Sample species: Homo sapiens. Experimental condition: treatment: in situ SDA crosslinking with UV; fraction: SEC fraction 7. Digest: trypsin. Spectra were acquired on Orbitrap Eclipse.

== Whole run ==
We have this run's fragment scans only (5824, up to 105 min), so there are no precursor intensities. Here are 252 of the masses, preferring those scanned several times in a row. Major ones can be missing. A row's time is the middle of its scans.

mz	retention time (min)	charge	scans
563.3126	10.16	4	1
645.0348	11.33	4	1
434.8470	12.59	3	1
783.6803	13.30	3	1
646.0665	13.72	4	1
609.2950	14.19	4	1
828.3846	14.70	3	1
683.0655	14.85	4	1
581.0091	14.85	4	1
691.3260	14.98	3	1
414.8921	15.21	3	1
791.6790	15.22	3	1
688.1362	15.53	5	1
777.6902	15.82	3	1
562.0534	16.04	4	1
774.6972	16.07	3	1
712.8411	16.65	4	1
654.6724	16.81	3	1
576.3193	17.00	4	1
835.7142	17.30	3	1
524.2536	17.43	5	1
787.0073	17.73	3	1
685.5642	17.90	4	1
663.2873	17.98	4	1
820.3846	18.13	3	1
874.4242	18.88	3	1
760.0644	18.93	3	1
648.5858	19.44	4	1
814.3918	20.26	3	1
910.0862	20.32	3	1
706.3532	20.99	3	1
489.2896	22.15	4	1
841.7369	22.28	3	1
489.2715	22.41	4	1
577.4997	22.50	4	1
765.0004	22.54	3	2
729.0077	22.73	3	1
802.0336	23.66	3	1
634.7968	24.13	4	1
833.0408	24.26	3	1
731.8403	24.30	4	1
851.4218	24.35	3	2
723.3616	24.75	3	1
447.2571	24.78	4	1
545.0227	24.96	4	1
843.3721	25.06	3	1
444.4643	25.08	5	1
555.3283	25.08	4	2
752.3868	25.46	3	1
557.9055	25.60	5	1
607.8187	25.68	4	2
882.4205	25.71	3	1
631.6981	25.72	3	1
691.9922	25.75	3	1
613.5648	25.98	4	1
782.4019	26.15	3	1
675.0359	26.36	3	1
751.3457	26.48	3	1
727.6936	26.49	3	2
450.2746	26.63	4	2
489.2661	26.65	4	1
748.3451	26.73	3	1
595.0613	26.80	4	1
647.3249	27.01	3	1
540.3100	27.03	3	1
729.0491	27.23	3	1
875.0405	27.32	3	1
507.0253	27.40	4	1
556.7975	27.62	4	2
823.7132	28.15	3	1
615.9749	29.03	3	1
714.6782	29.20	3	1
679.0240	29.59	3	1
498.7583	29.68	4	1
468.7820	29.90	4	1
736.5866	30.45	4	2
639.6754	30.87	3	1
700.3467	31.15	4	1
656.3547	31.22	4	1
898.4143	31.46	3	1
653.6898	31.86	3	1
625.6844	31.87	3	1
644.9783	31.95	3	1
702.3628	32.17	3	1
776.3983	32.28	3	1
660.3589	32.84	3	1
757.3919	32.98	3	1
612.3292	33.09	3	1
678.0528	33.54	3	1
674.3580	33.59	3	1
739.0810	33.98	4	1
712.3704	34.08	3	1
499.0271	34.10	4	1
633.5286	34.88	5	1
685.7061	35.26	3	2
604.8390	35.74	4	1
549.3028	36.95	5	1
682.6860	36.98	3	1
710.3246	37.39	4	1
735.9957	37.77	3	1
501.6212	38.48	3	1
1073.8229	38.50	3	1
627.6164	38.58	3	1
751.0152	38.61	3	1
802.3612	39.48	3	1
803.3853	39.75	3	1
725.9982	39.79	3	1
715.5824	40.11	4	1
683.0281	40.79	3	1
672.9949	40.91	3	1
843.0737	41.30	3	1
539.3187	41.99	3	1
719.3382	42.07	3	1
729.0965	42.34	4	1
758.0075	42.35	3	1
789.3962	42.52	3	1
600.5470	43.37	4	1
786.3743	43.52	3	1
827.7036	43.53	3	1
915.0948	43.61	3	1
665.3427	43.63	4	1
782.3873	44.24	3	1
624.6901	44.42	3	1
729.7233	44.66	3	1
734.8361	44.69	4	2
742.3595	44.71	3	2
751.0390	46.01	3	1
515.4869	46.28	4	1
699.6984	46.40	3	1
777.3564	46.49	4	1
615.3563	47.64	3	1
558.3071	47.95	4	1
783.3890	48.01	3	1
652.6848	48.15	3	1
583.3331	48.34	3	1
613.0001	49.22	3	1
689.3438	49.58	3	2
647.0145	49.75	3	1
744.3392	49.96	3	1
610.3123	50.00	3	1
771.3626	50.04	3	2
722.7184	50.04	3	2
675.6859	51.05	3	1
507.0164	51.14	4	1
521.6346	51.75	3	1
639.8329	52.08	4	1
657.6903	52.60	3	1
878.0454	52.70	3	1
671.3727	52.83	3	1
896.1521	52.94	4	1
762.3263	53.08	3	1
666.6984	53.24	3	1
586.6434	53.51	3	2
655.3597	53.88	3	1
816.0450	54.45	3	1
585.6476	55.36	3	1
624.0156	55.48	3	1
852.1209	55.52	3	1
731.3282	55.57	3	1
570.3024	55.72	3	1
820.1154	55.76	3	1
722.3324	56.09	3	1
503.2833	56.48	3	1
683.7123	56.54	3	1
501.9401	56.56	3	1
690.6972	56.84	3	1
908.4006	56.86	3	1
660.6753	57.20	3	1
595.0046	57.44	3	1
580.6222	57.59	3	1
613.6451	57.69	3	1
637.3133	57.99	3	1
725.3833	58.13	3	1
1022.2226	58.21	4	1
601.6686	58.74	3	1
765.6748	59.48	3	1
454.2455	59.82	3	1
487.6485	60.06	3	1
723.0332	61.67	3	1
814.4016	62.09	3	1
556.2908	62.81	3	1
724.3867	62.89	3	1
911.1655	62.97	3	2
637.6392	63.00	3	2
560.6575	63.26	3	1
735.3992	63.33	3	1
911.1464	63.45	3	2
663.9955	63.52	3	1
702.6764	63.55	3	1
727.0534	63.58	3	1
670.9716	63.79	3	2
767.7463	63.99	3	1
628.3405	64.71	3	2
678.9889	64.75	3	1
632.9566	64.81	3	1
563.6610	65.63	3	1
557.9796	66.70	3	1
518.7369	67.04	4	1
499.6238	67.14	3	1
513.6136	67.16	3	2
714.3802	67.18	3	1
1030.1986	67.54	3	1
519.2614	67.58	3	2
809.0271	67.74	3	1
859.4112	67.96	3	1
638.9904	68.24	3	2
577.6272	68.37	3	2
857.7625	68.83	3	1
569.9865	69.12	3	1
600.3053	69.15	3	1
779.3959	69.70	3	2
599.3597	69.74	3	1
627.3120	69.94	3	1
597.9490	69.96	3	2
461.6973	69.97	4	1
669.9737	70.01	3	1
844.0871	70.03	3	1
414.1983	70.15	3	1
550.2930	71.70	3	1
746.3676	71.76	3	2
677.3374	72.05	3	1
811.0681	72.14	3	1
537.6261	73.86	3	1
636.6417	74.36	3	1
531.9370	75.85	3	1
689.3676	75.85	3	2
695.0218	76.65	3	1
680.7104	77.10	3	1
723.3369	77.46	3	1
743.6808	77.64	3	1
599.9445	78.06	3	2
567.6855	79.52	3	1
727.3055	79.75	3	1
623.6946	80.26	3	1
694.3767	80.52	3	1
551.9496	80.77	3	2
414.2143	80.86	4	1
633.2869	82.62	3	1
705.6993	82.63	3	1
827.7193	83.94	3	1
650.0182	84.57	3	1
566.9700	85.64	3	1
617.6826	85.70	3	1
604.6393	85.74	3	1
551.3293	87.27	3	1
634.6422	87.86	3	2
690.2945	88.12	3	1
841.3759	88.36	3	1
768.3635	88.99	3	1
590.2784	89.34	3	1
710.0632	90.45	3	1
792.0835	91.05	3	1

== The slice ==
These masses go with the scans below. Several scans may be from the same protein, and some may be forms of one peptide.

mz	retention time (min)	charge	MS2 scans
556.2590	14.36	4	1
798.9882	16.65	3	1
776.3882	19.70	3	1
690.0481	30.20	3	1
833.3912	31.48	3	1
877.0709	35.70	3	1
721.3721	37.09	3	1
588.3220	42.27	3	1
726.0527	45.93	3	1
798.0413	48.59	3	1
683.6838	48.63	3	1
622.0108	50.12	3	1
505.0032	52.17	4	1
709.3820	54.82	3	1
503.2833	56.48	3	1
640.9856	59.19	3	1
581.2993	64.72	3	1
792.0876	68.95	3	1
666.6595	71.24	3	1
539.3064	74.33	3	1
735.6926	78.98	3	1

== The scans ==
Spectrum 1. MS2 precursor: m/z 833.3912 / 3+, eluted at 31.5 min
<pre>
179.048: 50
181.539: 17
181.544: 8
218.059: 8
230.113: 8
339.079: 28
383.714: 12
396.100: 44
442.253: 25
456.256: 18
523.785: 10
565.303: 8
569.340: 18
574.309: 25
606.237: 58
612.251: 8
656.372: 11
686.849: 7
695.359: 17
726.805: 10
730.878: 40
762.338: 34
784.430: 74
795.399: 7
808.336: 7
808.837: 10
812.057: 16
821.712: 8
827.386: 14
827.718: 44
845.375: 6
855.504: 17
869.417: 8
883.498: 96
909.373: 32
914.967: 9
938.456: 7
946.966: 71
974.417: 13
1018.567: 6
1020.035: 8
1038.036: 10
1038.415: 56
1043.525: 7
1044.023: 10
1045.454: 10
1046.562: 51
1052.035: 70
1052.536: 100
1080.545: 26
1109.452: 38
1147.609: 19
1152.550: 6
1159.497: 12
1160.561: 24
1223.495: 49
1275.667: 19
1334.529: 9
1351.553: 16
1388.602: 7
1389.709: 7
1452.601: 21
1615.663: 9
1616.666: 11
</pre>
Interpreted peaks: 179.048 y1 +C(cam), 339.079 y2 +C(cam), 396.100 y3 +G, 606.237 y5 +PL, 762.338 y6 +R, 909.373 y7 +M(ox), 1038.415 y8 +E, 1109.452 y9 +A, 1223.495 y10 +N, 612.251 y10²⁺, 1351.553 y11 +Q, 1452.601 y12 +T, 726.805 y12²⁺, 1615.663 y13 +Y, 808.336 y13²⁺, 456.256 b4, 569.340 b5 +I, 656.372 b6 +S, 784.430 b7 +Q, 883.498 b8 +V, 442.253 b8²⁺, 1046.562 b9 +Y, 523.785 b9²⁺, 1147.609 b10 +T, 574.309 b10²⁺, 1275.667 b11 +Q, 1389.709 b12 +N, 695.359 b12²⁺, 730.878 b13²⁺ +A, 795.399 b14²⁺ +E, 946.966 b16²⁺ +M(ox)R, 1052.035 b18²⁺ +PL, 1080.545 b19²⁺ +G, 1160.561 b20²⁺ +C(cam), 845.375 y7-CH4SO, 974.417 y8-CH4SO, 1045.454 y9-CH4SO, 1159.497 y10-CH4SO, 1334.529 y11-NH3, 1388.602 y12-CH4SO, 383.714 b7-H2O²⁺, 565.303 b10-H2O²⁺, 686.849 b12-NH3²⁺, 938.456 b16-NH3²⁺, 1043.525 b18-NH3²⁺, 855.504 a8, 1018.567 a9, 812.057 prec-CH4SO³⁺, 827.386 prec-H2O³⁺, 827.718 prec-NH3³⁺, 218.059 int GC(cam), 230.113 int TQ, 808.837 y13²⁺ isotope, 1044.023 b18-NH3²⁺ isotope, 1052.536 b18²⁺ isotope, 1616.666 y13 isotope
Likeliest peptide: RIADISQVYTQNAEM(ox)RPLGC(cam)C(cam)
Posterior probability: 99%
Protein: Proteasome subunit alpha type-6 (PSMA6, P60900)

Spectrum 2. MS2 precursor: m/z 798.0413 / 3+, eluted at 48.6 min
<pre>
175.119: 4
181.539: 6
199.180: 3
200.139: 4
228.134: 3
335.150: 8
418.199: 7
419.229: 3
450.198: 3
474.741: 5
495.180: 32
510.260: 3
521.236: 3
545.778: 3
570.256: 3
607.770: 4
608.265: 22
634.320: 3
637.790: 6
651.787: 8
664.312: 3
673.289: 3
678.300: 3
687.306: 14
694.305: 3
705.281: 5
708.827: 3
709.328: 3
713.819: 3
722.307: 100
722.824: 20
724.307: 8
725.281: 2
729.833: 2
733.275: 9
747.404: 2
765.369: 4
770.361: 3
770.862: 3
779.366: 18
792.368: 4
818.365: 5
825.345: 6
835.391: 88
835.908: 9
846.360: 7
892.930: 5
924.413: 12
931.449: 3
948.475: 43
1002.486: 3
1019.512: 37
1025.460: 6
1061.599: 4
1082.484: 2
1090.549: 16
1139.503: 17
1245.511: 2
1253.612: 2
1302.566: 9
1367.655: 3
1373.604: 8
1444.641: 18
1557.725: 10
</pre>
Interpreted peaks: 175.119 y1 +R, 335.150 y2 +C(cam), 495.180 y3 +C(cam), 608.265 y4 +L, 722.307 y5 +N, 835.391 y6 +I, 418.199 y6²⁺, 948.475 y7 +L, 474.741 y7²⁺, 1019.512 y8 +A, 510.260 y8²⁺, 1090.549 y9 +A, 545.778 y9²⁺, 1253.612 y10 +Y, 1367.655 y12 +GG, 200.139 b2 +AK, 694.305 b6, 825.345 b7 +M, 924.413 b8 +V, 1025.460 b9 +T, 1082.484 b10 +G, 1139.503 b11 +G, 570.256 b11²⁺, 1302.566 b12 +Y, 651.787 b12²⁺, 1373.604 b13 +A, 687.306 b13²⁺, 1444.641 b14 +A, 722.824 b14²⁺, 1557.725 b15 +L, 779.366 b15²⁺, 835.908 b16²⁺ +I, 892.930 b17²⁺ +N, 705.281 y5-NH3, 818.365 y6-NH3, 931.449 y7-NH3, 1002.486 y8-NH3, 678.300 b13-H2O²⁺, 713.819 b14-H2O²⁺, 770.361 b15-H2O²⁺, 792.368 prec-NH3³⁺, 228.134 int IN, 419.229 int YAAL, 770.862 b15-H2O²⁺ isotope
Likeliest peptide: AKYESDMVTGGYAALINLC(cam)C(cam)R
Posterior probability: 99%
Protein: Leucine-rich PPR motif-containing protein, mitochondrial (LRPPRC, P42704)

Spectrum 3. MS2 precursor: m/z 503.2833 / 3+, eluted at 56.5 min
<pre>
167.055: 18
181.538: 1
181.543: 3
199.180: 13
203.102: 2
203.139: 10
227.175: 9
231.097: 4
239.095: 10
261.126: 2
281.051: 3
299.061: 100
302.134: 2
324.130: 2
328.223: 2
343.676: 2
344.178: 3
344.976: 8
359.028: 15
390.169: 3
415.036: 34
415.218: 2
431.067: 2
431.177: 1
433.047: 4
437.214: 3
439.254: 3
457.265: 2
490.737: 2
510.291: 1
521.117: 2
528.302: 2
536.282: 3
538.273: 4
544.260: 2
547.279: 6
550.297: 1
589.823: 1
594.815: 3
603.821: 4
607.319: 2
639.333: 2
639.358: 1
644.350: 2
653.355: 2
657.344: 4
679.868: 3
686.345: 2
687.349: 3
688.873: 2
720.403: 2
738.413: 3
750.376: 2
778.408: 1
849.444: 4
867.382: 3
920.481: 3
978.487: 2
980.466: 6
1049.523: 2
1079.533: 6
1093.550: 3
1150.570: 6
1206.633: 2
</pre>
Interpreted peaks: 203.139 y2 +AL, 738.413 y7, 227.175 b2 +IL, 328.223 b3 +T, 457.265 b4 +E, 528.302 b5 +A, 657.344 b6 +E, 1093.550 b10, 547.279 b10²⁺, 1206.633 b11 +L, 603.821 b11²⁺, 653.355 b12²⁺ +V, 688.873 b13²⁺ +A, 720.403 y7-H2O, 439.254 b4-H2O, 510.291 b5-H2O, 639.333 b6-H2O, 538.273 b10-H2O²⁺, 594.815 b11-H2O²⁺, 644.350 b12-H2O²⁺, 679.868 b13-H2O²⁺, 199.180 a2, 302.134 int TEA, 324.130 int DAH, 344.178 int LTE, 415.218 int LTEA, 431.177 int TEAE, 437.214 int IDAH
Likeliest peptide: ILTEAEIDAHLVAL
Posterior probability: 99%
Protein: Proteasome subunit alpha type-6 (PSMA6, P60900)

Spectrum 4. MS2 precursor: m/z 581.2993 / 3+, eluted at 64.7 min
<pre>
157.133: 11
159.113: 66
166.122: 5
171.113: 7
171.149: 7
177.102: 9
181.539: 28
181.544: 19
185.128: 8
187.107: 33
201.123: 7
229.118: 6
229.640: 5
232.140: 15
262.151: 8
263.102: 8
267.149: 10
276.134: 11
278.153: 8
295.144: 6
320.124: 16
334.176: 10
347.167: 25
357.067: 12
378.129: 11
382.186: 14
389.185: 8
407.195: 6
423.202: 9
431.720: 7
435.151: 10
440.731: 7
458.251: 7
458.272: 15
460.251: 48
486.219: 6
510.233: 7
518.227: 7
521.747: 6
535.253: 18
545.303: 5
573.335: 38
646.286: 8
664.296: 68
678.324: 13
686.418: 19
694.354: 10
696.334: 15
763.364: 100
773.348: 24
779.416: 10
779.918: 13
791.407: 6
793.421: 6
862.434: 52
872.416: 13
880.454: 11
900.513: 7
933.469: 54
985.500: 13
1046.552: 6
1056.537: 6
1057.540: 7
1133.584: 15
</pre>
Interpreted peaks: 278.153 y2 +MK, 407.195 y3 +E, 535.253 y4 +Q, 664.296 y5 +E, 763.364 y6 +V, 382.186 y6²⁺, 862.434 y7 +V, 431.720 y7²⁺, 933.469 y8 +A, 1046.552 y9 +L, 1133.584 y10 +S, 187.107 b2 +SV, 334.176 b3 +F, 696.334 b6 +FQS, 880.454 b8 +LA, 389.185 y3-H2O, 518.227 y4-NH3, 646.286 y5-H2O, 423.202 y7-NH3²⁺, 678.324 b6-H2O, 791.407 b7-H2O, 159.113 a2, 157.133 int LA-CO, 171.113 int AV, 185.128 int LA, 201.123 int SL, 229.118 int VE, 267.149 int FF-CO, 276.134 int FQ, 295.144 int FF, 486.219 int VEQE, 510.233 int FFQS
Likeliest peptide: SVFFQSLAVVEQEMK
Posterior probability: 99%
Protein: 26S proteasome non-ATPase regulatory subunit 6 (PSMD6, Q15008)

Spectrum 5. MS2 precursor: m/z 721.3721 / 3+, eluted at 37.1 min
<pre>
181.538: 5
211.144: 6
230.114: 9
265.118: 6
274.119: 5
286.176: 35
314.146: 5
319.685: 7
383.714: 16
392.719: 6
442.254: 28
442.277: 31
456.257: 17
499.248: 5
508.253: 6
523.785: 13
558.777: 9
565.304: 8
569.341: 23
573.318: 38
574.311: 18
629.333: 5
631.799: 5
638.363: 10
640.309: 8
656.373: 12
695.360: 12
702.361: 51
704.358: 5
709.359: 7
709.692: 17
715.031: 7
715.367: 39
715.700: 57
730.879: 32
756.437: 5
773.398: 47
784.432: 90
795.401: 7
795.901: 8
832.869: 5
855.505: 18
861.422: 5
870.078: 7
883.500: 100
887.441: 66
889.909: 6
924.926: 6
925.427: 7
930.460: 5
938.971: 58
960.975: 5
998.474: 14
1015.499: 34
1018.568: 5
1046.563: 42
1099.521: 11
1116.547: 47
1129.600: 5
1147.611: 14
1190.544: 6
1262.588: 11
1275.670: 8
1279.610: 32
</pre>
Compared with scan 1, this peptide measures about 336.06 Da lighter. Recurring here: scan 1's b9, b9²⁺, b10, b10²⁺, b11, b12²⁺, b13²⁺ and b14²⁺. Moved by the same mass: scan 1's y7 to 573.318 (y5 here), y8 to 702.361 (y6 here), y9 to 773.398 (y7 here), y10 to 887.441 (y8 here), y11 to 1015.499 (y9 here).
Interpreted peaks: 286.176 y3 +PLG, 442.277 y4 +R, 573.318 y5 +M, 702.361 y6 +E, 773.398 y7 +A, 887.441 y8 +N, 1015.499 y9 +Q, 508.253 y9²⁺, 1116.547 y10 +T, 558.777 y10²⁺, 1279.610 y11 +Y, 640.309 y11²⁺, 456.257 b4, 569.341 b5 +I, 656.373 b6 +S, 784.432 b7 +Q, 392.719 b7²⁺, 883.500 b8 +V, 442.254 b8²⁺, 1046.563 b9 +Y, 523.785 b9²⁺, 1147.611 b10 +T, 574.311 b10²⁺, 1275.670 b11 +Q, 695.360 b12²⁺ +N, 730.879 b13²⁺ +A, 795.401 b14²⁺ +E, 938.971 b16²⁺ +MR, 998.474 y9-NH3, 499.248 y9-H2O²⁺, 1099.521 y10-NH3, 1262.588 y11-NH3, 631.799 y11-NH3²⁺, 638.363 b6-H2O, 319.685 b6-H2O²⁺, 383.714 b7-H2O²⁺, 1129.600 b10-H2O, 565.304 b10-H2O²⁺, 629.333 b11-H2O²⁺, 930.460 b16-NH3²⁺, 756.437 a7, 855.505 a8, 1018.568 a9, 715.367 prec-H2O³⁺, 715.700 prec-NH3³⁺, 211.144 int PL, 230.114 int TQ, 265.118 int YT, 314.146 int QNA, 795.901 b14²⁺ isotope
Likeliest peptide: RIADISQVYTQNAEMRPLG
Posterior probability: 99%
Protein: Proteasome subunit alpha type-6 (PSMA6, P60900)

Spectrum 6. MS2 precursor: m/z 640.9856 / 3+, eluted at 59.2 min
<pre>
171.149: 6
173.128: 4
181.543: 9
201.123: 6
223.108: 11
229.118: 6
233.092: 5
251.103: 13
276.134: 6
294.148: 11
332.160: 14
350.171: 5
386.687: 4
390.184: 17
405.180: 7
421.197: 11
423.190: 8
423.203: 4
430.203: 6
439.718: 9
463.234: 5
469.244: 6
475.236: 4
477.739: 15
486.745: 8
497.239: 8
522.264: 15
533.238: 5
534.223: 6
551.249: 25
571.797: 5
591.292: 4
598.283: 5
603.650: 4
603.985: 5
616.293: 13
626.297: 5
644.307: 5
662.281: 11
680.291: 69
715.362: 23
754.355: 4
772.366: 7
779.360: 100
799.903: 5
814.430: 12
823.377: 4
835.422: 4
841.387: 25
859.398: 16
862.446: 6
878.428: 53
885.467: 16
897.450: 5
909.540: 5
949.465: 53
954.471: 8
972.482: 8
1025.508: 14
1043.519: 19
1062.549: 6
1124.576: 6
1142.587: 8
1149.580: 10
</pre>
Interpreted peaks: 294.148 y2 +M(ox)K, 423.190 y3 +E, 551.249 y4 +Q, 680.291 y5 +E, 779.360 y6 +V, 390.184 y6²⁺, 878.428 y7 +V, 439.718 y7²⁺, 949.465 y8 +A, 475.236 y8²⁺, 1062.549 y9 +L, 1149.580 y10 +S, 251.103 b2 +YS, 350.171 b3 +V, 497.239 b4 +F, 644.307 b5 +F, 772.366 b6 +Q, 859.398 b7 +S, 972.482 b8 +L, 1043.519 b9 +A, 1142.587 b10 +V, 405.180 y3-H2O, 533.238 y4-H2O, 534.223 y4-NH3, 616.293 y5-CH4SO, 662.281 y5-H2O, 715.362 y6-CH4SO, 814.430 y7-CH4SO, 885.467 y8-CH4SO, 233.092 b2-H2O, 332.160 b3-H2O, 626.297 b5-H2O, 754.355 b6-H2O, 841.387 b7-H2O, 954.471 b8-H2O, 1025.508 b9-H2O, 1124.576 b10-H2O, 223.108 a2, 469.244 a4, 173.128 int SL-CO, 201.123 int SL, 229.118 int VE, 276.134 int FQ, 423.203 int FFQ
Likeliest peptide: YSVFFQSLAVVEQEM(ox)K
Posterior probability: 99%
Protein: 26S proteasome non-ATPase regulatory subunit 6 (PSMD6, Q15008)

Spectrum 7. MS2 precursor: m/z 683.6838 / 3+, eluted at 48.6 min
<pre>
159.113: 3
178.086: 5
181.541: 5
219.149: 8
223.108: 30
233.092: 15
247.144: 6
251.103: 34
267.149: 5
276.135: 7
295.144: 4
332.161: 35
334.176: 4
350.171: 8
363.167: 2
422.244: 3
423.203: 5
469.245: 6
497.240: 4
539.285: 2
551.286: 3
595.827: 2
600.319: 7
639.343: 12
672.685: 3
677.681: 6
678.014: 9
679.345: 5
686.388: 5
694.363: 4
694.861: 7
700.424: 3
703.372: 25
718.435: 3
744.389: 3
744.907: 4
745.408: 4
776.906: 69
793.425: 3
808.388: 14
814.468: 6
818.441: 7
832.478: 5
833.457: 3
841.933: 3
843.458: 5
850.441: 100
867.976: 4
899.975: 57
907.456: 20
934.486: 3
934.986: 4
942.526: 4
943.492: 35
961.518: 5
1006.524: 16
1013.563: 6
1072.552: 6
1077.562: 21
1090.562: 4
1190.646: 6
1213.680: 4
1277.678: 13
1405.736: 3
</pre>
Compared with scan 6, the neutral mass is about 128.09 Da heavier. Shared peaks include that scan's b2, b3 and b4. Shifted by that mass: that scan's y2 to 422.244 (y3 here), y3 to 551.286 (y4 here), y4 to 679.345 (y5 here), y5 to 808.388 (y6 here), y6 to 907.456 (y7 here).
Interpreted peaks: 422.244 y3 +M(ox)KK, 551.286 y4 +E, 679.345 y5 +Q, 808.388 y6 +E, 907.456 y7 +V, 1006.524 y8 +V, 1077.562 y9 +A, 539.285 y9²⁺, 1190.646 y10 +L, 595.827 y10²⁺, 1277.678 y11 +S, 639.343 y11²⁺, 1405.736 y12 +Q, 703.372 y12²⁺, 776.906 y13²⁺ +F, 850.441 y14²⁺ +F, 899.975 y15²⁺ +V, 600.319 y15³⁺, 943.492 y16²⁺ +S, 251.103 b2 +YS, 350.171 b3 +V, 497.240 b4 +F, 744.389 y6-CH4SO, 843.458 y7-CH4SO, 942.526 y8-CH4SO, 1013.563 y9-CH4SO, 1213.680 y11-CH4SO, 694.363 y12-H2O²⁺, 694.861 y12-NH3²⁺, 744.907 y13-CH4SO²⁺, 818.441 y14-CH4SO²⁺, 841.933 y14-NH3²⁺, 867.976 y15-CH4SO²⁺, 934.486 y16-H2O²⁺, 934.986 y16-NH3²⁺, 233.092 b2-H2O, 332.161 b3-H2O, 223.108 a2, 469.245 a4, 677.681 prec-H2O³⁺, 678.014 prec-NH3³⁺, 219.149 int VF-CO, 247.144 int VF, 267.149 int FF-CO, 276.135 int FQ, 295.144 int FF, 334.176 int SVF, 363.167 int FQS, 423.203 int FFQ, 745.408 y13-CH4SO²⁺ isotope
Likeliest peptide: YSVFFQSLAVVEQEM(ox)KK
Posterior probability: 99%
Protein: 26S proteasome non-ATPase regulatory subunit 6 (PSMD6, Q15008)

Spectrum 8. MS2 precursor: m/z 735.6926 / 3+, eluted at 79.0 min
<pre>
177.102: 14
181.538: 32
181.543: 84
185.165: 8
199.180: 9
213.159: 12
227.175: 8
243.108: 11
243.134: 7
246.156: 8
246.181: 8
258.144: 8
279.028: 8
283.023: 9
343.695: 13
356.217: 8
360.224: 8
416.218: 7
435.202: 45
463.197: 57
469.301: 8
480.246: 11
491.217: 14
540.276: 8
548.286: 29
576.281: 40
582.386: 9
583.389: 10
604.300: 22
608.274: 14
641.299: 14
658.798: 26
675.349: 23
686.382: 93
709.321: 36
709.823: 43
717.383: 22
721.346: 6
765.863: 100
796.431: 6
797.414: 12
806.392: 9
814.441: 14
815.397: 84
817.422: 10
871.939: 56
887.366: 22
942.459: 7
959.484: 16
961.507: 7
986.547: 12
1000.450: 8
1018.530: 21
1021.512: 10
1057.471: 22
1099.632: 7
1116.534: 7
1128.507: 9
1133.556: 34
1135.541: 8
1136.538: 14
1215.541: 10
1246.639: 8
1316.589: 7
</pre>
Interpreted peaks: 246.156 y2 +AR, 641.299 y5 +HEE, 887.366 y7 +MD, 1000.450 y8 +I, 1057.471 y9 +G, 1128.507 y10 +A, 1215.541 y11 +S, 608.274 y11²⁺, 1316.589 y12 +T, 658.798 y12²⁺, 709.321 y13²⁺ +T, 765.863 y14²⁺ +L, 815.397 y15²⁺ +V, 871.939 y16²⁺ +I, 463.197 b4, 576.281 b5 +I, 675.349 b6 +V, 806.392 y15-H2O²⁺, 435.202 a4, 548.286 a5, 185.165 int IV-CO, 213.159 int IV, 709.823 y13²⁺ isotope
Likeliest peptide: (pyro)-QFGFIVLTTSAGIMDHEEAR
Posterior probability: 99%
Protein: Small ribosomal subunit protein uS8 (RPS15A, P62244)

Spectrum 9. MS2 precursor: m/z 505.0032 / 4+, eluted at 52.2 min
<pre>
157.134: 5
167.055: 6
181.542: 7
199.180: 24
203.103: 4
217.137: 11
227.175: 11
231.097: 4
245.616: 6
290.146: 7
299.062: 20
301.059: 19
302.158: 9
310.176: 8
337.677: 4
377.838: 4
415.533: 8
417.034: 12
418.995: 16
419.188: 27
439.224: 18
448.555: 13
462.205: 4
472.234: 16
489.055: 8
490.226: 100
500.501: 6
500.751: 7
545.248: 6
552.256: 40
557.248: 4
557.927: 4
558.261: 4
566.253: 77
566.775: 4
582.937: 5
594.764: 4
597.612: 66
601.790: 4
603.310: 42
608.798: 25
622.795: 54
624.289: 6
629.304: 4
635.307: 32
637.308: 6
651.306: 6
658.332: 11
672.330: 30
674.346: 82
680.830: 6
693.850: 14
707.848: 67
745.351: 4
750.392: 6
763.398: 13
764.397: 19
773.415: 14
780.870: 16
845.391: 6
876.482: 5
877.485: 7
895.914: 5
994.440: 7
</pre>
Interpreted peaks: 290.146 y2 +RD, 419.188 y3 +E, 490.226 y4 +A, 245.616 y4²⁺, 603.310 y5 +L, 302.158 y5²⁺, 674.346 y6 +A, 337.677 y6²⁺, 773.415 y7 +V, 624.289 y11²⁺, 680.830 y12²⁺ +I, 745.351 y13²⁺ +E, 780.870 y14²⁺ +A, 845.391 y15²⁺ +E, 895.914 y16²⁺ +T, 597.612 y16³⁺, 635.307 y17³⁺ +L, 227.175 b2 +IL, 994.440 b9, 566.253 b10²⁺ +H, 622.795 b11²⁺ +L, 672.330 b12²⁺ +V, 707.848 b13²⁺ +A, 764.397 b14²⁺ +L, 557.248 b10-H2O²⁺, 199.180 a2, 500.501 prec-H2O⁴⁺, 500.751 prec-NH3⁴⁺, 203.103 int TE-CO, 231.097 int TE
Likeliest peptide: ILTEAEIDAHLVALAERD with a calcium ion in place of two protons (+37.947 Da) (unlocalised)
Posterior probability: 90%
Protein: Proteasome subunit alpha type-6 (PSMA6, P60900)

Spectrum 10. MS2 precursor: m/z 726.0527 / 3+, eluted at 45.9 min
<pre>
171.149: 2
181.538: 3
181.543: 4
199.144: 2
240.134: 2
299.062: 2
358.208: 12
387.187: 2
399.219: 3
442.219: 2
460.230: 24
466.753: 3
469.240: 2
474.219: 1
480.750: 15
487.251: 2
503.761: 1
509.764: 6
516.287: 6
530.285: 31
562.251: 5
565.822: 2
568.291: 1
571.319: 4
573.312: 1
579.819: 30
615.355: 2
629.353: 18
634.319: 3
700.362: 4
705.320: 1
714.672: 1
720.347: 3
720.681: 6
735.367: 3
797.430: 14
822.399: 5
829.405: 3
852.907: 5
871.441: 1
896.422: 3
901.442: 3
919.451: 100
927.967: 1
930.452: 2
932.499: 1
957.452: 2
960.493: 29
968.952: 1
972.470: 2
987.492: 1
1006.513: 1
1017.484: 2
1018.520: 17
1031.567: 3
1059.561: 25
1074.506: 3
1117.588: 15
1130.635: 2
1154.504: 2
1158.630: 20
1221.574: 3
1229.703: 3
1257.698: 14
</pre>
Interpreted peaks: 358.208 y3 +PNK, 487.251 y4 +E, 634.319 y5 +F, 735.367 y6 +T, 822.399 y7 +S, 919.451 y8 +P, 460.230 y8²⁺, 1018.520 y9 +V, 509.764 y9²⁺, 1117.588 y10 +V, 797.430 b7, 399.219 b7²⁺, 960.493 b8 +Y, 480.750 b8²⁺, 1059.561 b9 +V, 530.285 b9²⁺, 1158.630 b10 +V, 579.819 b10²⁺, 1257.698 b11 +V, 629.353 b11²⁺, 469.240 y4-H2O, 901.442 y8-H2O, 871.441 y16-H2O²⁺, 1006.513 b18-H2O²⁺, 932.499 a8, 1031.567 a9, 1130.635 a10, 1229.703 a11, 171.149 int VV-CO, 199.144 int VV, 562.251 int PSTFE
Likeliest peptide: FRLPPGEYVVVPSTFEPNK
Posterior probability: 99%
Protein: Calpain-1 catalytic subunit (CAPN1, P07384)

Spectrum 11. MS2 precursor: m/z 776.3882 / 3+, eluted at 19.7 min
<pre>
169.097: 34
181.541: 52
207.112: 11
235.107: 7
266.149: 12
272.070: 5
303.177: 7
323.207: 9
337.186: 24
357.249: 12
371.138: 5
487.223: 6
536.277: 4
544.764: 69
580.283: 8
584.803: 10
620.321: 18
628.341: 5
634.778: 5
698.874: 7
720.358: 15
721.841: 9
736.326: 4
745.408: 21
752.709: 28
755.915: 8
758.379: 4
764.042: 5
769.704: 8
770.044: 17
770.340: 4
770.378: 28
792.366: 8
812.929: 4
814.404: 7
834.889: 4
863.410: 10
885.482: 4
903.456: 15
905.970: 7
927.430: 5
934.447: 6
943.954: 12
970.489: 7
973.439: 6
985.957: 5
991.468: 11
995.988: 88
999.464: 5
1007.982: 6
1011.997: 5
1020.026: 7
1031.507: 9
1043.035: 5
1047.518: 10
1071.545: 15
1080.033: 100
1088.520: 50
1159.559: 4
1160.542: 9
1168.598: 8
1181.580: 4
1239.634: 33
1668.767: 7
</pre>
Interpreted peaks: 357.249 y3 +PLK, 863.410 y7, 934.447 y8 +A, 991.468 y9 +G, 1088.520 y10 +P, 544.764 y10²⁺, 1159.559 y11 +A, 580.283 y11²⁺, 721.841 y14²⁺ +PGE, 1668.767 y16 +PE, 834.889 y16²⁺, 995.988 y19²⁺ +PPK, 1031.507 y20²⁺ +A, 1080.033 y21²⁺ +P, 720.358 y21³⁺, 752.709 y22³⁺ +P, 169.097 b2 +AP, 266.149 b3 +P, 337.186 b4 +A, 885.482 b9, 1168.598 b12 +PGE, 584.803 b12²⁺, 1239.634 b13 +A, 620.321 b13²⁺, 985.957 b20²⁺, 770.378 prec-H2O³⁺, 323.207 int PPK
Likeliest peptide: APPAPPKPEPGEAPGASQC(cam)MPLK
Posterior probability: 99%
Protein: ETS domain-containing transcription factor ERF (ERF, P50548)

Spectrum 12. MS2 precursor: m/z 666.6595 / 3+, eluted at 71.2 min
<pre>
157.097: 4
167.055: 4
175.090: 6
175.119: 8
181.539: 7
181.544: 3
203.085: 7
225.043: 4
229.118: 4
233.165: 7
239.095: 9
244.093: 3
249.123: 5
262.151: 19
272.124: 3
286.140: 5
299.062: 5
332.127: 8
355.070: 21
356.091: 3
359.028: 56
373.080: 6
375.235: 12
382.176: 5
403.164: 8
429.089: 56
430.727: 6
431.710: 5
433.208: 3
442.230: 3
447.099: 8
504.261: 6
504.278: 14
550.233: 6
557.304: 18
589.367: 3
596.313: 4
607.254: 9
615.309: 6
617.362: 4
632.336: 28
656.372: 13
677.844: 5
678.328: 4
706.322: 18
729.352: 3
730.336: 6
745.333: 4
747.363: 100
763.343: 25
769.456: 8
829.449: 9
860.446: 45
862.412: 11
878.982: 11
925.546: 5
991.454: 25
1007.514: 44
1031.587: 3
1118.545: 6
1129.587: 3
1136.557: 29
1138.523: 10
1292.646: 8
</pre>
Interpreted peaks: 175.119 y1 +R, 262.151 y2 +S, 375.235 y3 +L, 504.278 y4 +E, 632.336 y5 +Q, 747.363 y6 +D, 860.446 y7 +I, 430.727 y7²⁺, 1007.514 y8 +F, 504.261 y8²⁺, 1136.557 y9 +E, 1292.646 y11 +GV, 203.085 b2 +MA, 332.127 b3 +E, 403.164 b4 +A, 550.233 b5 +F, 607.254 b6 +G, 706.322 b7 +V, 763.343 b8 +G, 862.412 b9 +V, 991.454 b10 +E, 1138.523 b11 +F, 615.309 y5-NH3, 729.352 y6-H2O, 730.336 y6-NH3, 1118.545 y9-H2O, 745.333 b8-H2O, 175.090 a2, 678.328 a7, 157.097 int GV, 229.118 int VE, 244.093 int DQ, 272.124 int AEA, 286.140 int GVE, 433.208 int GVEF
Likeliest peptide: MAEAFGVGVEFIDQELSR
Posterior probability: 99%
Protein: 26S proteasome non-ATPase regulatory subunit 6 (PSMD6, Q15008)

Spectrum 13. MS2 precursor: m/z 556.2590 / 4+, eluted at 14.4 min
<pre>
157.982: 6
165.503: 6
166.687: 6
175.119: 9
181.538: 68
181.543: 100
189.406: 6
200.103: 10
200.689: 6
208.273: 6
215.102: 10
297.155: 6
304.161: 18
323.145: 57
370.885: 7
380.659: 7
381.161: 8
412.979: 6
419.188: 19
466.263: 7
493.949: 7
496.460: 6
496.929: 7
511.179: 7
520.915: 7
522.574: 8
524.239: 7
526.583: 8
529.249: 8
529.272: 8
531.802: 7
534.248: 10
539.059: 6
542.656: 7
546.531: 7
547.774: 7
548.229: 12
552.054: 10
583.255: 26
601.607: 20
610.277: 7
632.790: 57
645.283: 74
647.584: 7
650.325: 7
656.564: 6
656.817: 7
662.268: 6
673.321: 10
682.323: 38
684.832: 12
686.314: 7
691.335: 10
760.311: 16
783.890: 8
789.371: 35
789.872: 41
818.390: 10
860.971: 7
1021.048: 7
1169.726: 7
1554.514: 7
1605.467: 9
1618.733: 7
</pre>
Interpreted peaks: 175.119 y1 +R, 304.161 y2 +E, 419.188 y3 +D, 548.229 y4 +E, 645.283 y5 +P, 323.145 y5²⁺, 760.311 y6 +D, 380.659 y6²⁺, 583.255 b12²⁺, 632.790 b13²⁺ +V, 682.323 b14²⁺ +V, 789.371 b16²⁺ +VD, 526.583 b16³⁺, 673.321 b14-H2O²⁺, 200.103 int AAG, 215.102 int VD, 789.872 b16²⁺ isotope
Likeliest peptide: AATM(ox)TAAGHHAEVVVDPEDER
Posterior probability: 90%
Protein: Bystin (BYSL, Q13895)

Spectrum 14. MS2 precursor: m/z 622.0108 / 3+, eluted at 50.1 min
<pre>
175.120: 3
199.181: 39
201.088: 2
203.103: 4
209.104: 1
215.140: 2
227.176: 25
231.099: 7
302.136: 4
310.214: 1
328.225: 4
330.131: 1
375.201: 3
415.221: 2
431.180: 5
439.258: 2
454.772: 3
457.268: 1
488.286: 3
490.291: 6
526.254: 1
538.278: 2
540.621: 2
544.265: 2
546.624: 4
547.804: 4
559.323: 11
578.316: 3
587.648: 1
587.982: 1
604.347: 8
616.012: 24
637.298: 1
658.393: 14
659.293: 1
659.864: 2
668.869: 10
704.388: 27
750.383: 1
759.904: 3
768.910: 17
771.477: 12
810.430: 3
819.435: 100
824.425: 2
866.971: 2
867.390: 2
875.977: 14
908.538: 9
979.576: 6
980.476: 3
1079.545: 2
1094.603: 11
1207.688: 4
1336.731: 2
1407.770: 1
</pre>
Against scan 3, the neutral mass is about 356.18 Da heavier. Recurring here: that scan's b2, b3 and b4. Moved by the same mass: scan 3's y2 to 559.323 (y5 here), y7 to 1094.603 (y10 here).
Interpreted peaks: 175.120 y1 +R, 375.201 y3 +AE, 488.286 y4 +L, 559.323 y5 +A, 658.393 y6 +V, 771.477 y7 +L, 908.538 y8 +H, 454.772 y8²⁺, 979.576 y9 +A, 490.291 y9²⁺, 1094.603 y10 +D, 547.804 y10²⁺, 1207.688 y11 +I, 604.347 y11²⁺, 1336.731 y12 +E, 668.869 y12²⁺, 1407.770 y13 +A, 704.388 y13²⁺, 768.910 y14²⁺ +E, 819.435 y15²⁺ +T, 546.624 y15³⁺, 875.977 y16²⁺ +L, 227.176 b2 +IL, 328.225 b3 +T, 457.268 b4 +E, 659.864 y12-H2O²⁺, 759.904 y14-H2O²⁺, 810.430 y15-H2O²⁺, 866.971 y16-H2O²⁺, 310.214 b3-H2O, 439.258 b4-H2O, 538.278 b10-H2O²⁺, 199.181 a2, 616.012 prec-H2O³⁺, 201.088 int EA, 203.103 int TE-CO, 209.104 int AH, 215.140 int LT, 231.099 int TE, 302.136 int TEA, 330.131 int EAE, 415.221 int LTEA, 431.180 int TEAE
Likeliest peptide: ILTEAEIDAHLVALAER
Posterior probability: 99%
Protein: Proteasome subunit alpha type-6 (PSMA6, P60900)

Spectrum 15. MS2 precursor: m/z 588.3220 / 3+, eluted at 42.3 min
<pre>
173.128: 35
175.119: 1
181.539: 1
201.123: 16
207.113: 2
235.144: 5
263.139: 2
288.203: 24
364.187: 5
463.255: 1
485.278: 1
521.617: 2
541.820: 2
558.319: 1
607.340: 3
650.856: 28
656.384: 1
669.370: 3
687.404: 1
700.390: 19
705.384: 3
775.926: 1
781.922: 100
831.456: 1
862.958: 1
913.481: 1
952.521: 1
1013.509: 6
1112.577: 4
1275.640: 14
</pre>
Interpreted peaks: 175.119 y1 +R, 288.203 y2 +L, 656.384 y5 +RPD, 485.278 y8²⁺ +ALE, 541.820 y9²⁺ +I, 607.340 y10²⁺ +M, 650.856 y11²⁺ +S, 700.390 y12²⁺ +V, 781.922 y13²⁺ +Y, 521.617 y13³⁺, 831.456 y14²⁺ +V, 201.123 b2 +TV, 364.187 b3 +Y, 463.255 b4 +V, 952.521 y8-NH3, 173.128 a2, 235.144 int VY-CO, 263.139 int VY
Likeliest peptide: TVYVSMIALERPDLR
Posterior probability: 99%
Protein: 26S proteasome non-ATPase regulatory subunit 6 (PSMD6, Q15008)

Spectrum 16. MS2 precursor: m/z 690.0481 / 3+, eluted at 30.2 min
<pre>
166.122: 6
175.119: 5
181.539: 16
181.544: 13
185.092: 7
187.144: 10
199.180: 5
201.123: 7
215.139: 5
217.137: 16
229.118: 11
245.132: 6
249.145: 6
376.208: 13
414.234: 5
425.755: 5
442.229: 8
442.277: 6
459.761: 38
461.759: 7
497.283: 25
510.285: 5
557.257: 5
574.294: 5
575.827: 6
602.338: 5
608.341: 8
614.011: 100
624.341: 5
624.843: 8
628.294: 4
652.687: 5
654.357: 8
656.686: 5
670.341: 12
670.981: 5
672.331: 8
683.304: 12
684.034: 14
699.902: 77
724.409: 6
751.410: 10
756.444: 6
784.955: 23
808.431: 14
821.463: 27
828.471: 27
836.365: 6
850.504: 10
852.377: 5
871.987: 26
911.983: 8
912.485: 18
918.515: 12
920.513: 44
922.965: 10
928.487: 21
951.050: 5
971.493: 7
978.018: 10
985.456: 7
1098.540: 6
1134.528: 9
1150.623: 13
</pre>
Interpreted peaks: 175.119 y1 +R, 497.283 y5, 249.145 y5²⁺, 724.409 y8 +GAV, 821.463 y9 +P, 918.515 y10 +P, 459.761 y10²⁺, 699.902 y14²⁺, 756.444 y15²⁺ +L, 784.955 y16²⁺ +G, 828.471 y17²⁺ +S, 871.987 y18²⁺ +S, 920.513 y19²⁺ +P, 614.011 y19³⁺, 978.018 y20²⁺ +D, 229.118 b2 +ID, 557.257 b6, 670.341 b7 +L, 1150.623 b11, 624.341 b12²⁺ +P, 201.123 a2, 185.092 int PS, 442.229 int PSSGL
Likeliest peptide: IDPSSGLPNRLPPGAVPPGAR
Posterior probability: 99%
Protein: Proteasome inhibitor PI31 subunit (PSMF1, Q92530)

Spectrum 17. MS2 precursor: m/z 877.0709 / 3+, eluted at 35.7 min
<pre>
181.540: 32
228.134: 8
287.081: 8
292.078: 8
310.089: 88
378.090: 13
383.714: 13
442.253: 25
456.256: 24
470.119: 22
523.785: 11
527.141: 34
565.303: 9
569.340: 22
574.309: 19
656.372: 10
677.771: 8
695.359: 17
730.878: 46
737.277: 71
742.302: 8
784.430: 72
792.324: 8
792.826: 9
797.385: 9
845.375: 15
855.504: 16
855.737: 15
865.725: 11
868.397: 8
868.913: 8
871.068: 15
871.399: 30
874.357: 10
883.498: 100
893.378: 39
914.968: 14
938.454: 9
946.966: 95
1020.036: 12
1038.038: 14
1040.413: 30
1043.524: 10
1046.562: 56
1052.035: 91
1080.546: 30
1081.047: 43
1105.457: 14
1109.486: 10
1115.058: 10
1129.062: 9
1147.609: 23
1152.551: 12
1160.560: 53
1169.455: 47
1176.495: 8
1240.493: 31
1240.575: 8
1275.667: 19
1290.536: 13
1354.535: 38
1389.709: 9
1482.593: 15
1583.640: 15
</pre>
Compared with scan 1, the neutral mass is about 131.04 Da heavier. The peaks in common include scan 1's b11, b12, b12²⁺, b13²⁺, b16²⁺, b18²⁺, b19²⁺ and b20²⁺. Moved by the same mass: scan 1's y1 to 310.089 (y2 here), y2 to 470.119 (y3 here), y3 to 527.141 (y4 here), y5 to 737.277 (y6 here), y6 to 893.378 (y7 here).
Interpreted peaks: 310.089 y2 +C(cam)M, 470.119 y3 +C(cam), 527.141 y4 +G, 737.277 y6 +PL, 893.378 y7 +R, 1040.413 y8 +M(ox), 1169.455 y9 +E, 1240.493 y10 +A, 1354.535 y11 +N, 677.771 y11²⁺, 1482.593 y12 +Q, 1583.640 y13 +T, 792.324 y13²⁺, 456.256 b4, 569.340 b5 +I, 656.372 b6 +S, 784.430 b7 +Q, 883.498 b8 +V, 442.253 b8²⁺, 1046.562 b9 +Y, 523.785 b9²⁺, 1147.609 b10 +T, 574.309 b10²⁺, 1275.667 b11 +Q, 1389.709 b12 +N, 695.359 b12²⁺, 730.878 b13²⁺ +A, 868.913 b15²⁺ +EM(ox), 946.966 b16²⁺ +R, 1052.035 b18²⁺ +PL, 1080.546 b19²⁺ +G, 1160.560 b20²⁺ +C(cam), 1240.575 b21²⁺ +C(cam), 292.078 y2-H2O, 1105.457 y9-CH4SO, 1176.495 y10-CH4SO, 1290.536 y11-CH4SO, 383.714 b7-H2O²⁺, 565.303 b10-H2O²⁺, 938.454 b16-NH3²⁺, 1043.524 b18-NH3²⁺, 855.504 a8, 855.737 prec-CH4SO³⁺, 871.068 prec-H2O³⁺, 871.399 prec-NH3³⁺, 228.134 int QV, 378.090 int GC(cam)C(cam), 792.826 y13²⁺ isotope, 1081.047 b19²⁺ isotope
Likeliest peptide: RIADISQVYTQNAEM(ox)RPLGC(cam)C(cam)M
Posterior probability: 99%
Protein: Proteasome subunit alpha type-6 (PSMA6, P60900)

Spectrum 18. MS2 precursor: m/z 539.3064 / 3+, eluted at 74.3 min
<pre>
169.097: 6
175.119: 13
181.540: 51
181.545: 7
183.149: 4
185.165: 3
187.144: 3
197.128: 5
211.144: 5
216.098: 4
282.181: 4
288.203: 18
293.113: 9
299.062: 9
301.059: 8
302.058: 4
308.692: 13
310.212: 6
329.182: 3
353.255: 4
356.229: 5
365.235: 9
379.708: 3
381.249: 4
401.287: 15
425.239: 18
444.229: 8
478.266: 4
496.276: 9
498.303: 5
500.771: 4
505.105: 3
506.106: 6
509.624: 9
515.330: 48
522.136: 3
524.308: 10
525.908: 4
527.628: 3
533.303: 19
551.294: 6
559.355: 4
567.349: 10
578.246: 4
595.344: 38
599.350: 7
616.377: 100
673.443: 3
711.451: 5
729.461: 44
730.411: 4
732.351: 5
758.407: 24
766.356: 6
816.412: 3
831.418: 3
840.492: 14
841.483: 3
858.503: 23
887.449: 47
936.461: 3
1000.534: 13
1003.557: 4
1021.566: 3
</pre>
Interpreted peaks: 175.119 y1 +R, 288.203 y2 +L, 401.287 y3 +L, 515.330 y4 +N, 616.377 y5 +T, 308.692 y5²⁺, 729.461 y6 +L, 365.235 y6²⁺, 858.503 y7 +E, 1021.566 y8 +Y, 169.097 b2 +AP, 282.181 b3 +L, 381.249 b4 +V, 496.276 b5 +D, 595.344 b6 +V, 758.407 b7 +Y, 887.449 b8 +E, 1000.534 b9 +L, 498.303 y4-NH3, 599.350 y5-NH3, 711.451 y6-H2O, 356.229 y6-H2O²⁺, 840.492 y7-H2O, 841.483 y7-NH3, 1003.557 y8-H2O, 478.266 b5-H2O, 353.255 a4, 567.349 a6, 730.411 a7, 533.303 prec-H2O³⁺, 183.149 int PL-CO, 211.144 int PL, 216.098 int TN, 293.113 int YE, 310.212 int PLV, 329.182 int LTN, 425.239 int PLVD, 524.308 int PLVDV
Likeliest peptide: APLVDVYELTNLLR
Posterior probability: 98%
Protein: Mucosa-associated lymphoid tissue lymphoma translocation protein 1 (MALT1, Q9UDY8)

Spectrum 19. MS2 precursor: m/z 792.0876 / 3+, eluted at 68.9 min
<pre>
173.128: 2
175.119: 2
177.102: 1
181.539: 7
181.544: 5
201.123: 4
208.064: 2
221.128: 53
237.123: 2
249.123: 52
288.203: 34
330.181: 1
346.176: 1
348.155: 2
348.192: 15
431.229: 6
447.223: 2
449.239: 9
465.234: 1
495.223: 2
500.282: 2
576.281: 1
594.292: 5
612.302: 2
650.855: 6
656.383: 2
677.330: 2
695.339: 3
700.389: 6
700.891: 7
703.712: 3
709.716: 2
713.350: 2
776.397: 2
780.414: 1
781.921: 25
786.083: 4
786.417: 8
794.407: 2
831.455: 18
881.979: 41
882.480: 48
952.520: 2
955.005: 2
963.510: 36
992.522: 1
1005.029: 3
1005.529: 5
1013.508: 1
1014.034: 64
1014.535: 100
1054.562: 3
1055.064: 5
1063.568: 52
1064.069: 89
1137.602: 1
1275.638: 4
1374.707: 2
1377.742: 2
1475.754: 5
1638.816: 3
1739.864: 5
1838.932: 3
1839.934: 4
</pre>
Relative to scan 15, the neutral mass is about 611.30 Da heavier. Recurring here: that scan's y1, y2, y5, y11²⁺, y12²⁺, y13²⁺ and y14²⁺.
Interpreted peaks: 175.119 y1 +R, 288.203 y2 +L, 500.282 y4 +PD, 656.383 y5 +R, 650.855 y11²⁺, 700.389 y12²⁺ +V, 781.921 y13²⁺ +Y, 831.455 y14²⁺ +V, 881.979 y15²⁺ +T, 963.510 y16²⁺ +Y, 1014.034 y17²⁺ +T, 1063.568 y18²⁺ +V, 249.123 b2 +TF, 348.192 b3 +V, 449.239 b4 +T, 612.302 b5 +Y, 713.350 b6 +T, 952.520 y8-NH3, 955.005 y16-NH3²⁺, 1005.029 y17-H2O²⁺, 1005.529 y17-NH3²⁺, 1054.562 y18-H2O²⁺, 1055.064 y18-NH3²⁺, 330.181 b3-H2O, 431.229 b4-H2O, 594.292 b5-H2O, 695.339 b6-H2O, 794.407 b7-H2O, 221.128 a2, 786.083 prec-H2O³⁺, 786.417 prec-NH3³⁺, 173.128 int VT-CO, 201.123 int VT, 465.234 int VTYT, 700.891 y12²⁺ isotope, 882.480 y15²⁺ isotope, 1014.535 y17²⁺ isotope, 1064.069 y18²⁺ isotope
Likeliest peptide: TFVTYTVYVSMIALERPDLR
Posterior probability: 99%
Protein: 26S proteasome non-ATPase regulatory subunit 6 (PSMD6, Q15008)

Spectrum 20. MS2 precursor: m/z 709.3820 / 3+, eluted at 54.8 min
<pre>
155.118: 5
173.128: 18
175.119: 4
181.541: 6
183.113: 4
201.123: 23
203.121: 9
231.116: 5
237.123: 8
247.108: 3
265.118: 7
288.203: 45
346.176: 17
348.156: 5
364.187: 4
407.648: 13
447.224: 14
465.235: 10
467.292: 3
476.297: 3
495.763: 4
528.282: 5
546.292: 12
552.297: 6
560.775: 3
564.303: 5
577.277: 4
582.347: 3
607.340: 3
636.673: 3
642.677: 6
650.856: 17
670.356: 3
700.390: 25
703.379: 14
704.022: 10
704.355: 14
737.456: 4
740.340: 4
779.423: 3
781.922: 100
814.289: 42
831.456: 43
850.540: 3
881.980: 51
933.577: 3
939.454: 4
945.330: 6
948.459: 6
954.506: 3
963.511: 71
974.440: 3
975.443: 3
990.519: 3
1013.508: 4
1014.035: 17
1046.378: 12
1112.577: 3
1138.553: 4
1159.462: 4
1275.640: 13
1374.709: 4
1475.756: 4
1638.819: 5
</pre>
Compared with scan 19, this peptide measures about 248.12 Da lighter. Shared peaks include that scan's y2, y11²⁺, y12²⁺, y13²⁺, y14²⁺, y15²⁺, y16²⁺ and y17²⁺. Shifted by that mass: scan 19's b4 to 201.123 (b2 here), b5 to 364.187 (b3 here), b6 to 465.235 (b4 here).
Interpreted peaks: 175.119 y1 +R, 288.203 y2 +L, 607.340 y10²⁺, 650.856 y11²⁺ +S, 700.390 y12²⁺ +V, 781.922 y13²⁺ +Y, 831.456 y14²⁺ +V, 881.980 y15²⁺ +T, 963.511 y16²⁺ +Y, 642.677 y16³⁺, 1014.035 y17²⁺ +T, 201.123 b2 +VT, 364.187 b3 +Y, 465.235 b4 +T, 564.303 b5 +V, 954.506 y16-H2O²⁺, 183.113 b2-H2O, 346.176 b3-H2O, 447.224 b4-H2O, 546.292 b5-H2O, 173.128 a2, 703.379 prec-H2O³⁺, 237.123 int TY-CO, 247.108 int TY-H2O, 265.118 int TY
Likeliest peptide: VTYTVYVSMIALERPDLR
Posterior probability: 99%
Protein: 26S proteasome non-ATPase regulatory subunit 6 (PSMD6, Q15008)

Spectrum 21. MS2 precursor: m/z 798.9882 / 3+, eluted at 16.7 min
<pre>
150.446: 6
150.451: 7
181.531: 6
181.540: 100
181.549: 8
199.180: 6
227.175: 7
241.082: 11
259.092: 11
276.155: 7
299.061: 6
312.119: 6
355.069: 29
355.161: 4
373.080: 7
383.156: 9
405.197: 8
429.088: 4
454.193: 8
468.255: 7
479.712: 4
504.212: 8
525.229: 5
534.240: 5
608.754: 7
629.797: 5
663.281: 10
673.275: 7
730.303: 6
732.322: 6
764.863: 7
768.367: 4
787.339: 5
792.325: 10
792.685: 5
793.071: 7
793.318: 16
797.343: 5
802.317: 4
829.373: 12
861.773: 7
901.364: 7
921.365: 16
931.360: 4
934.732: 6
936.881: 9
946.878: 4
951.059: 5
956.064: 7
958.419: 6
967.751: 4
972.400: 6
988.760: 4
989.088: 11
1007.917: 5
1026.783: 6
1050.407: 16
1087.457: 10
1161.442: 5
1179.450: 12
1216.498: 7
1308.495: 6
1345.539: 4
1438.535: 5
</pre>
Interpreted peaks: 276.155 y2 +EK, 405.197 y3 +E, 534.240 y4 +E, 663.281 y5 +E, 792.325 y6 +E, 921.365 y7 +E, 1050.407 y8 +E, 1179.450 y9 +E, 1308.495 y10 +E, 504.212 b4, 730.303 b6 +PE, 829.373 b7 +V, 958.419 b8 +E, 479.712 b8²⁺, 1087.457 b9 +E, 1216.498 b10 +E, 608.754 b10²⁺, 1345.539 b11 +E, 673.275 b11²⁺, 802.317 b13²⁺ +EE, 931.360 b15²⁺ +EE, 1161.442 y9-H2O, 793.318 prec-NH3³⁺
Likeliest peptide: MKDEPEVEEEEEEEEEEEK
Posterior probability: 99%
Protein: Kanadaptin (SLC4A1AP, Q9BWU0)

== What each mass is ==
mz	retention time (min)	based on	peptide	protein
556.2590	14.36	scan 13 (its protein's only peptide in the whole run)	AATM(ox)TAAGHHAEVVVDPEDER	BYSL (rests on one peptide)
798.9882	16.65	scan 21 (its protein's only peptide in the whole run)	MKDEPEVEEEEEEEEEEEK	SLC4A1AP (rests on one peptide)
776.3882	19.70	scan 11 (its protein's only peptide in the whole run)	APPAPPKPEPGEAPGASQC(cam)MPLK	ERF (rests on one peptide)
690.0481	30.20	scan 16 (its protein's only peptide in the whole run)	IDPSSGLPNRLPPGAVPPGAR	PSMF1 (rests on one peptide)
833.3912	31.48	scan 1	RIADISQVYTQNAEM(ox)RPLGC(cam)C(cam)	PSMA6
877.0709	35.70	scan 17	RIADISQVYTQNAEM(ox)RPLGC(cam)C(cam)M	PSMA6
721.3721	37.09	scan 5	RIADISQVYTQNAEMRPLG	PSMA6
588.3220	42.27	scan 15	TVYVSMIALERPDLR	PSMD6
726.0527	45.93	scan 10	FRLPPGEYVVVPSTFEPNK	CAPN1
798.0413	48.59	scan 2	AKYESDMVTGGYAALINLC(cam)C(cam)R	LRPPRC
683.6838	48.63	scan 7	YSVFFQSLAVVEQEM(ox)KK	PSMD6
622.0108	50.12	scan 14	ILTEAEIDAHLVALAER	PSMA6
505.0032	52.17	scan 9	ILTEAEIDAHLVALAERD + a calcium ion in place of two protons (+37.947 Da) (site open)	PSMA6
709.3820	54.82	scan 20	VTYTVYVSMIALERPDLR	PSMD6
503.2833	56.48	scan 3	ILTEAEIDAHLVAL	PSMA6
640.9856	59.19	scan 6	YSVFFQSLAVVEQEM(ox)K	PSMD6
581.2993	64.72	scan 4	SVFFQSLAVVEQEMK	PSMD6
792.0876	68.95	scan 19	TFVTYTVYVSMIALERPDLR	PSMD6
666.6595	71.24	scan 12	MAEAFGVGVEFIDQELSR	PSMD6
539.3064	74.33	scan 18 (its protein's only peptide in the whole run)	APLVDVYELTNLLR	MALT1 (rests on one peptide)
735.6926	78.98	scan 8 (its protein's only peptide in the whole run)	(pyro)-QFGFIVLTTSAGIMDHEEAR	RPS15A (rests on one peptide)

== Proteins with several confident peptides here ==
- Scans 1, 3, 5, 9, 14 and 17: 6 peptides of Proteasome subunit alpha type-6 (PSMA6, P60900). These scans cover residues 117-138 and 229-246 of its 246 residues.
- Scans 4, 6, 7, 12, 15, 19 and 20: 7 peptides of 26S proteasome non-ATPase regulatory subunit 6 (PSMD6, Q15008). These scans cover residues 218-237, 268-284 and 319-336 of its 389 residues.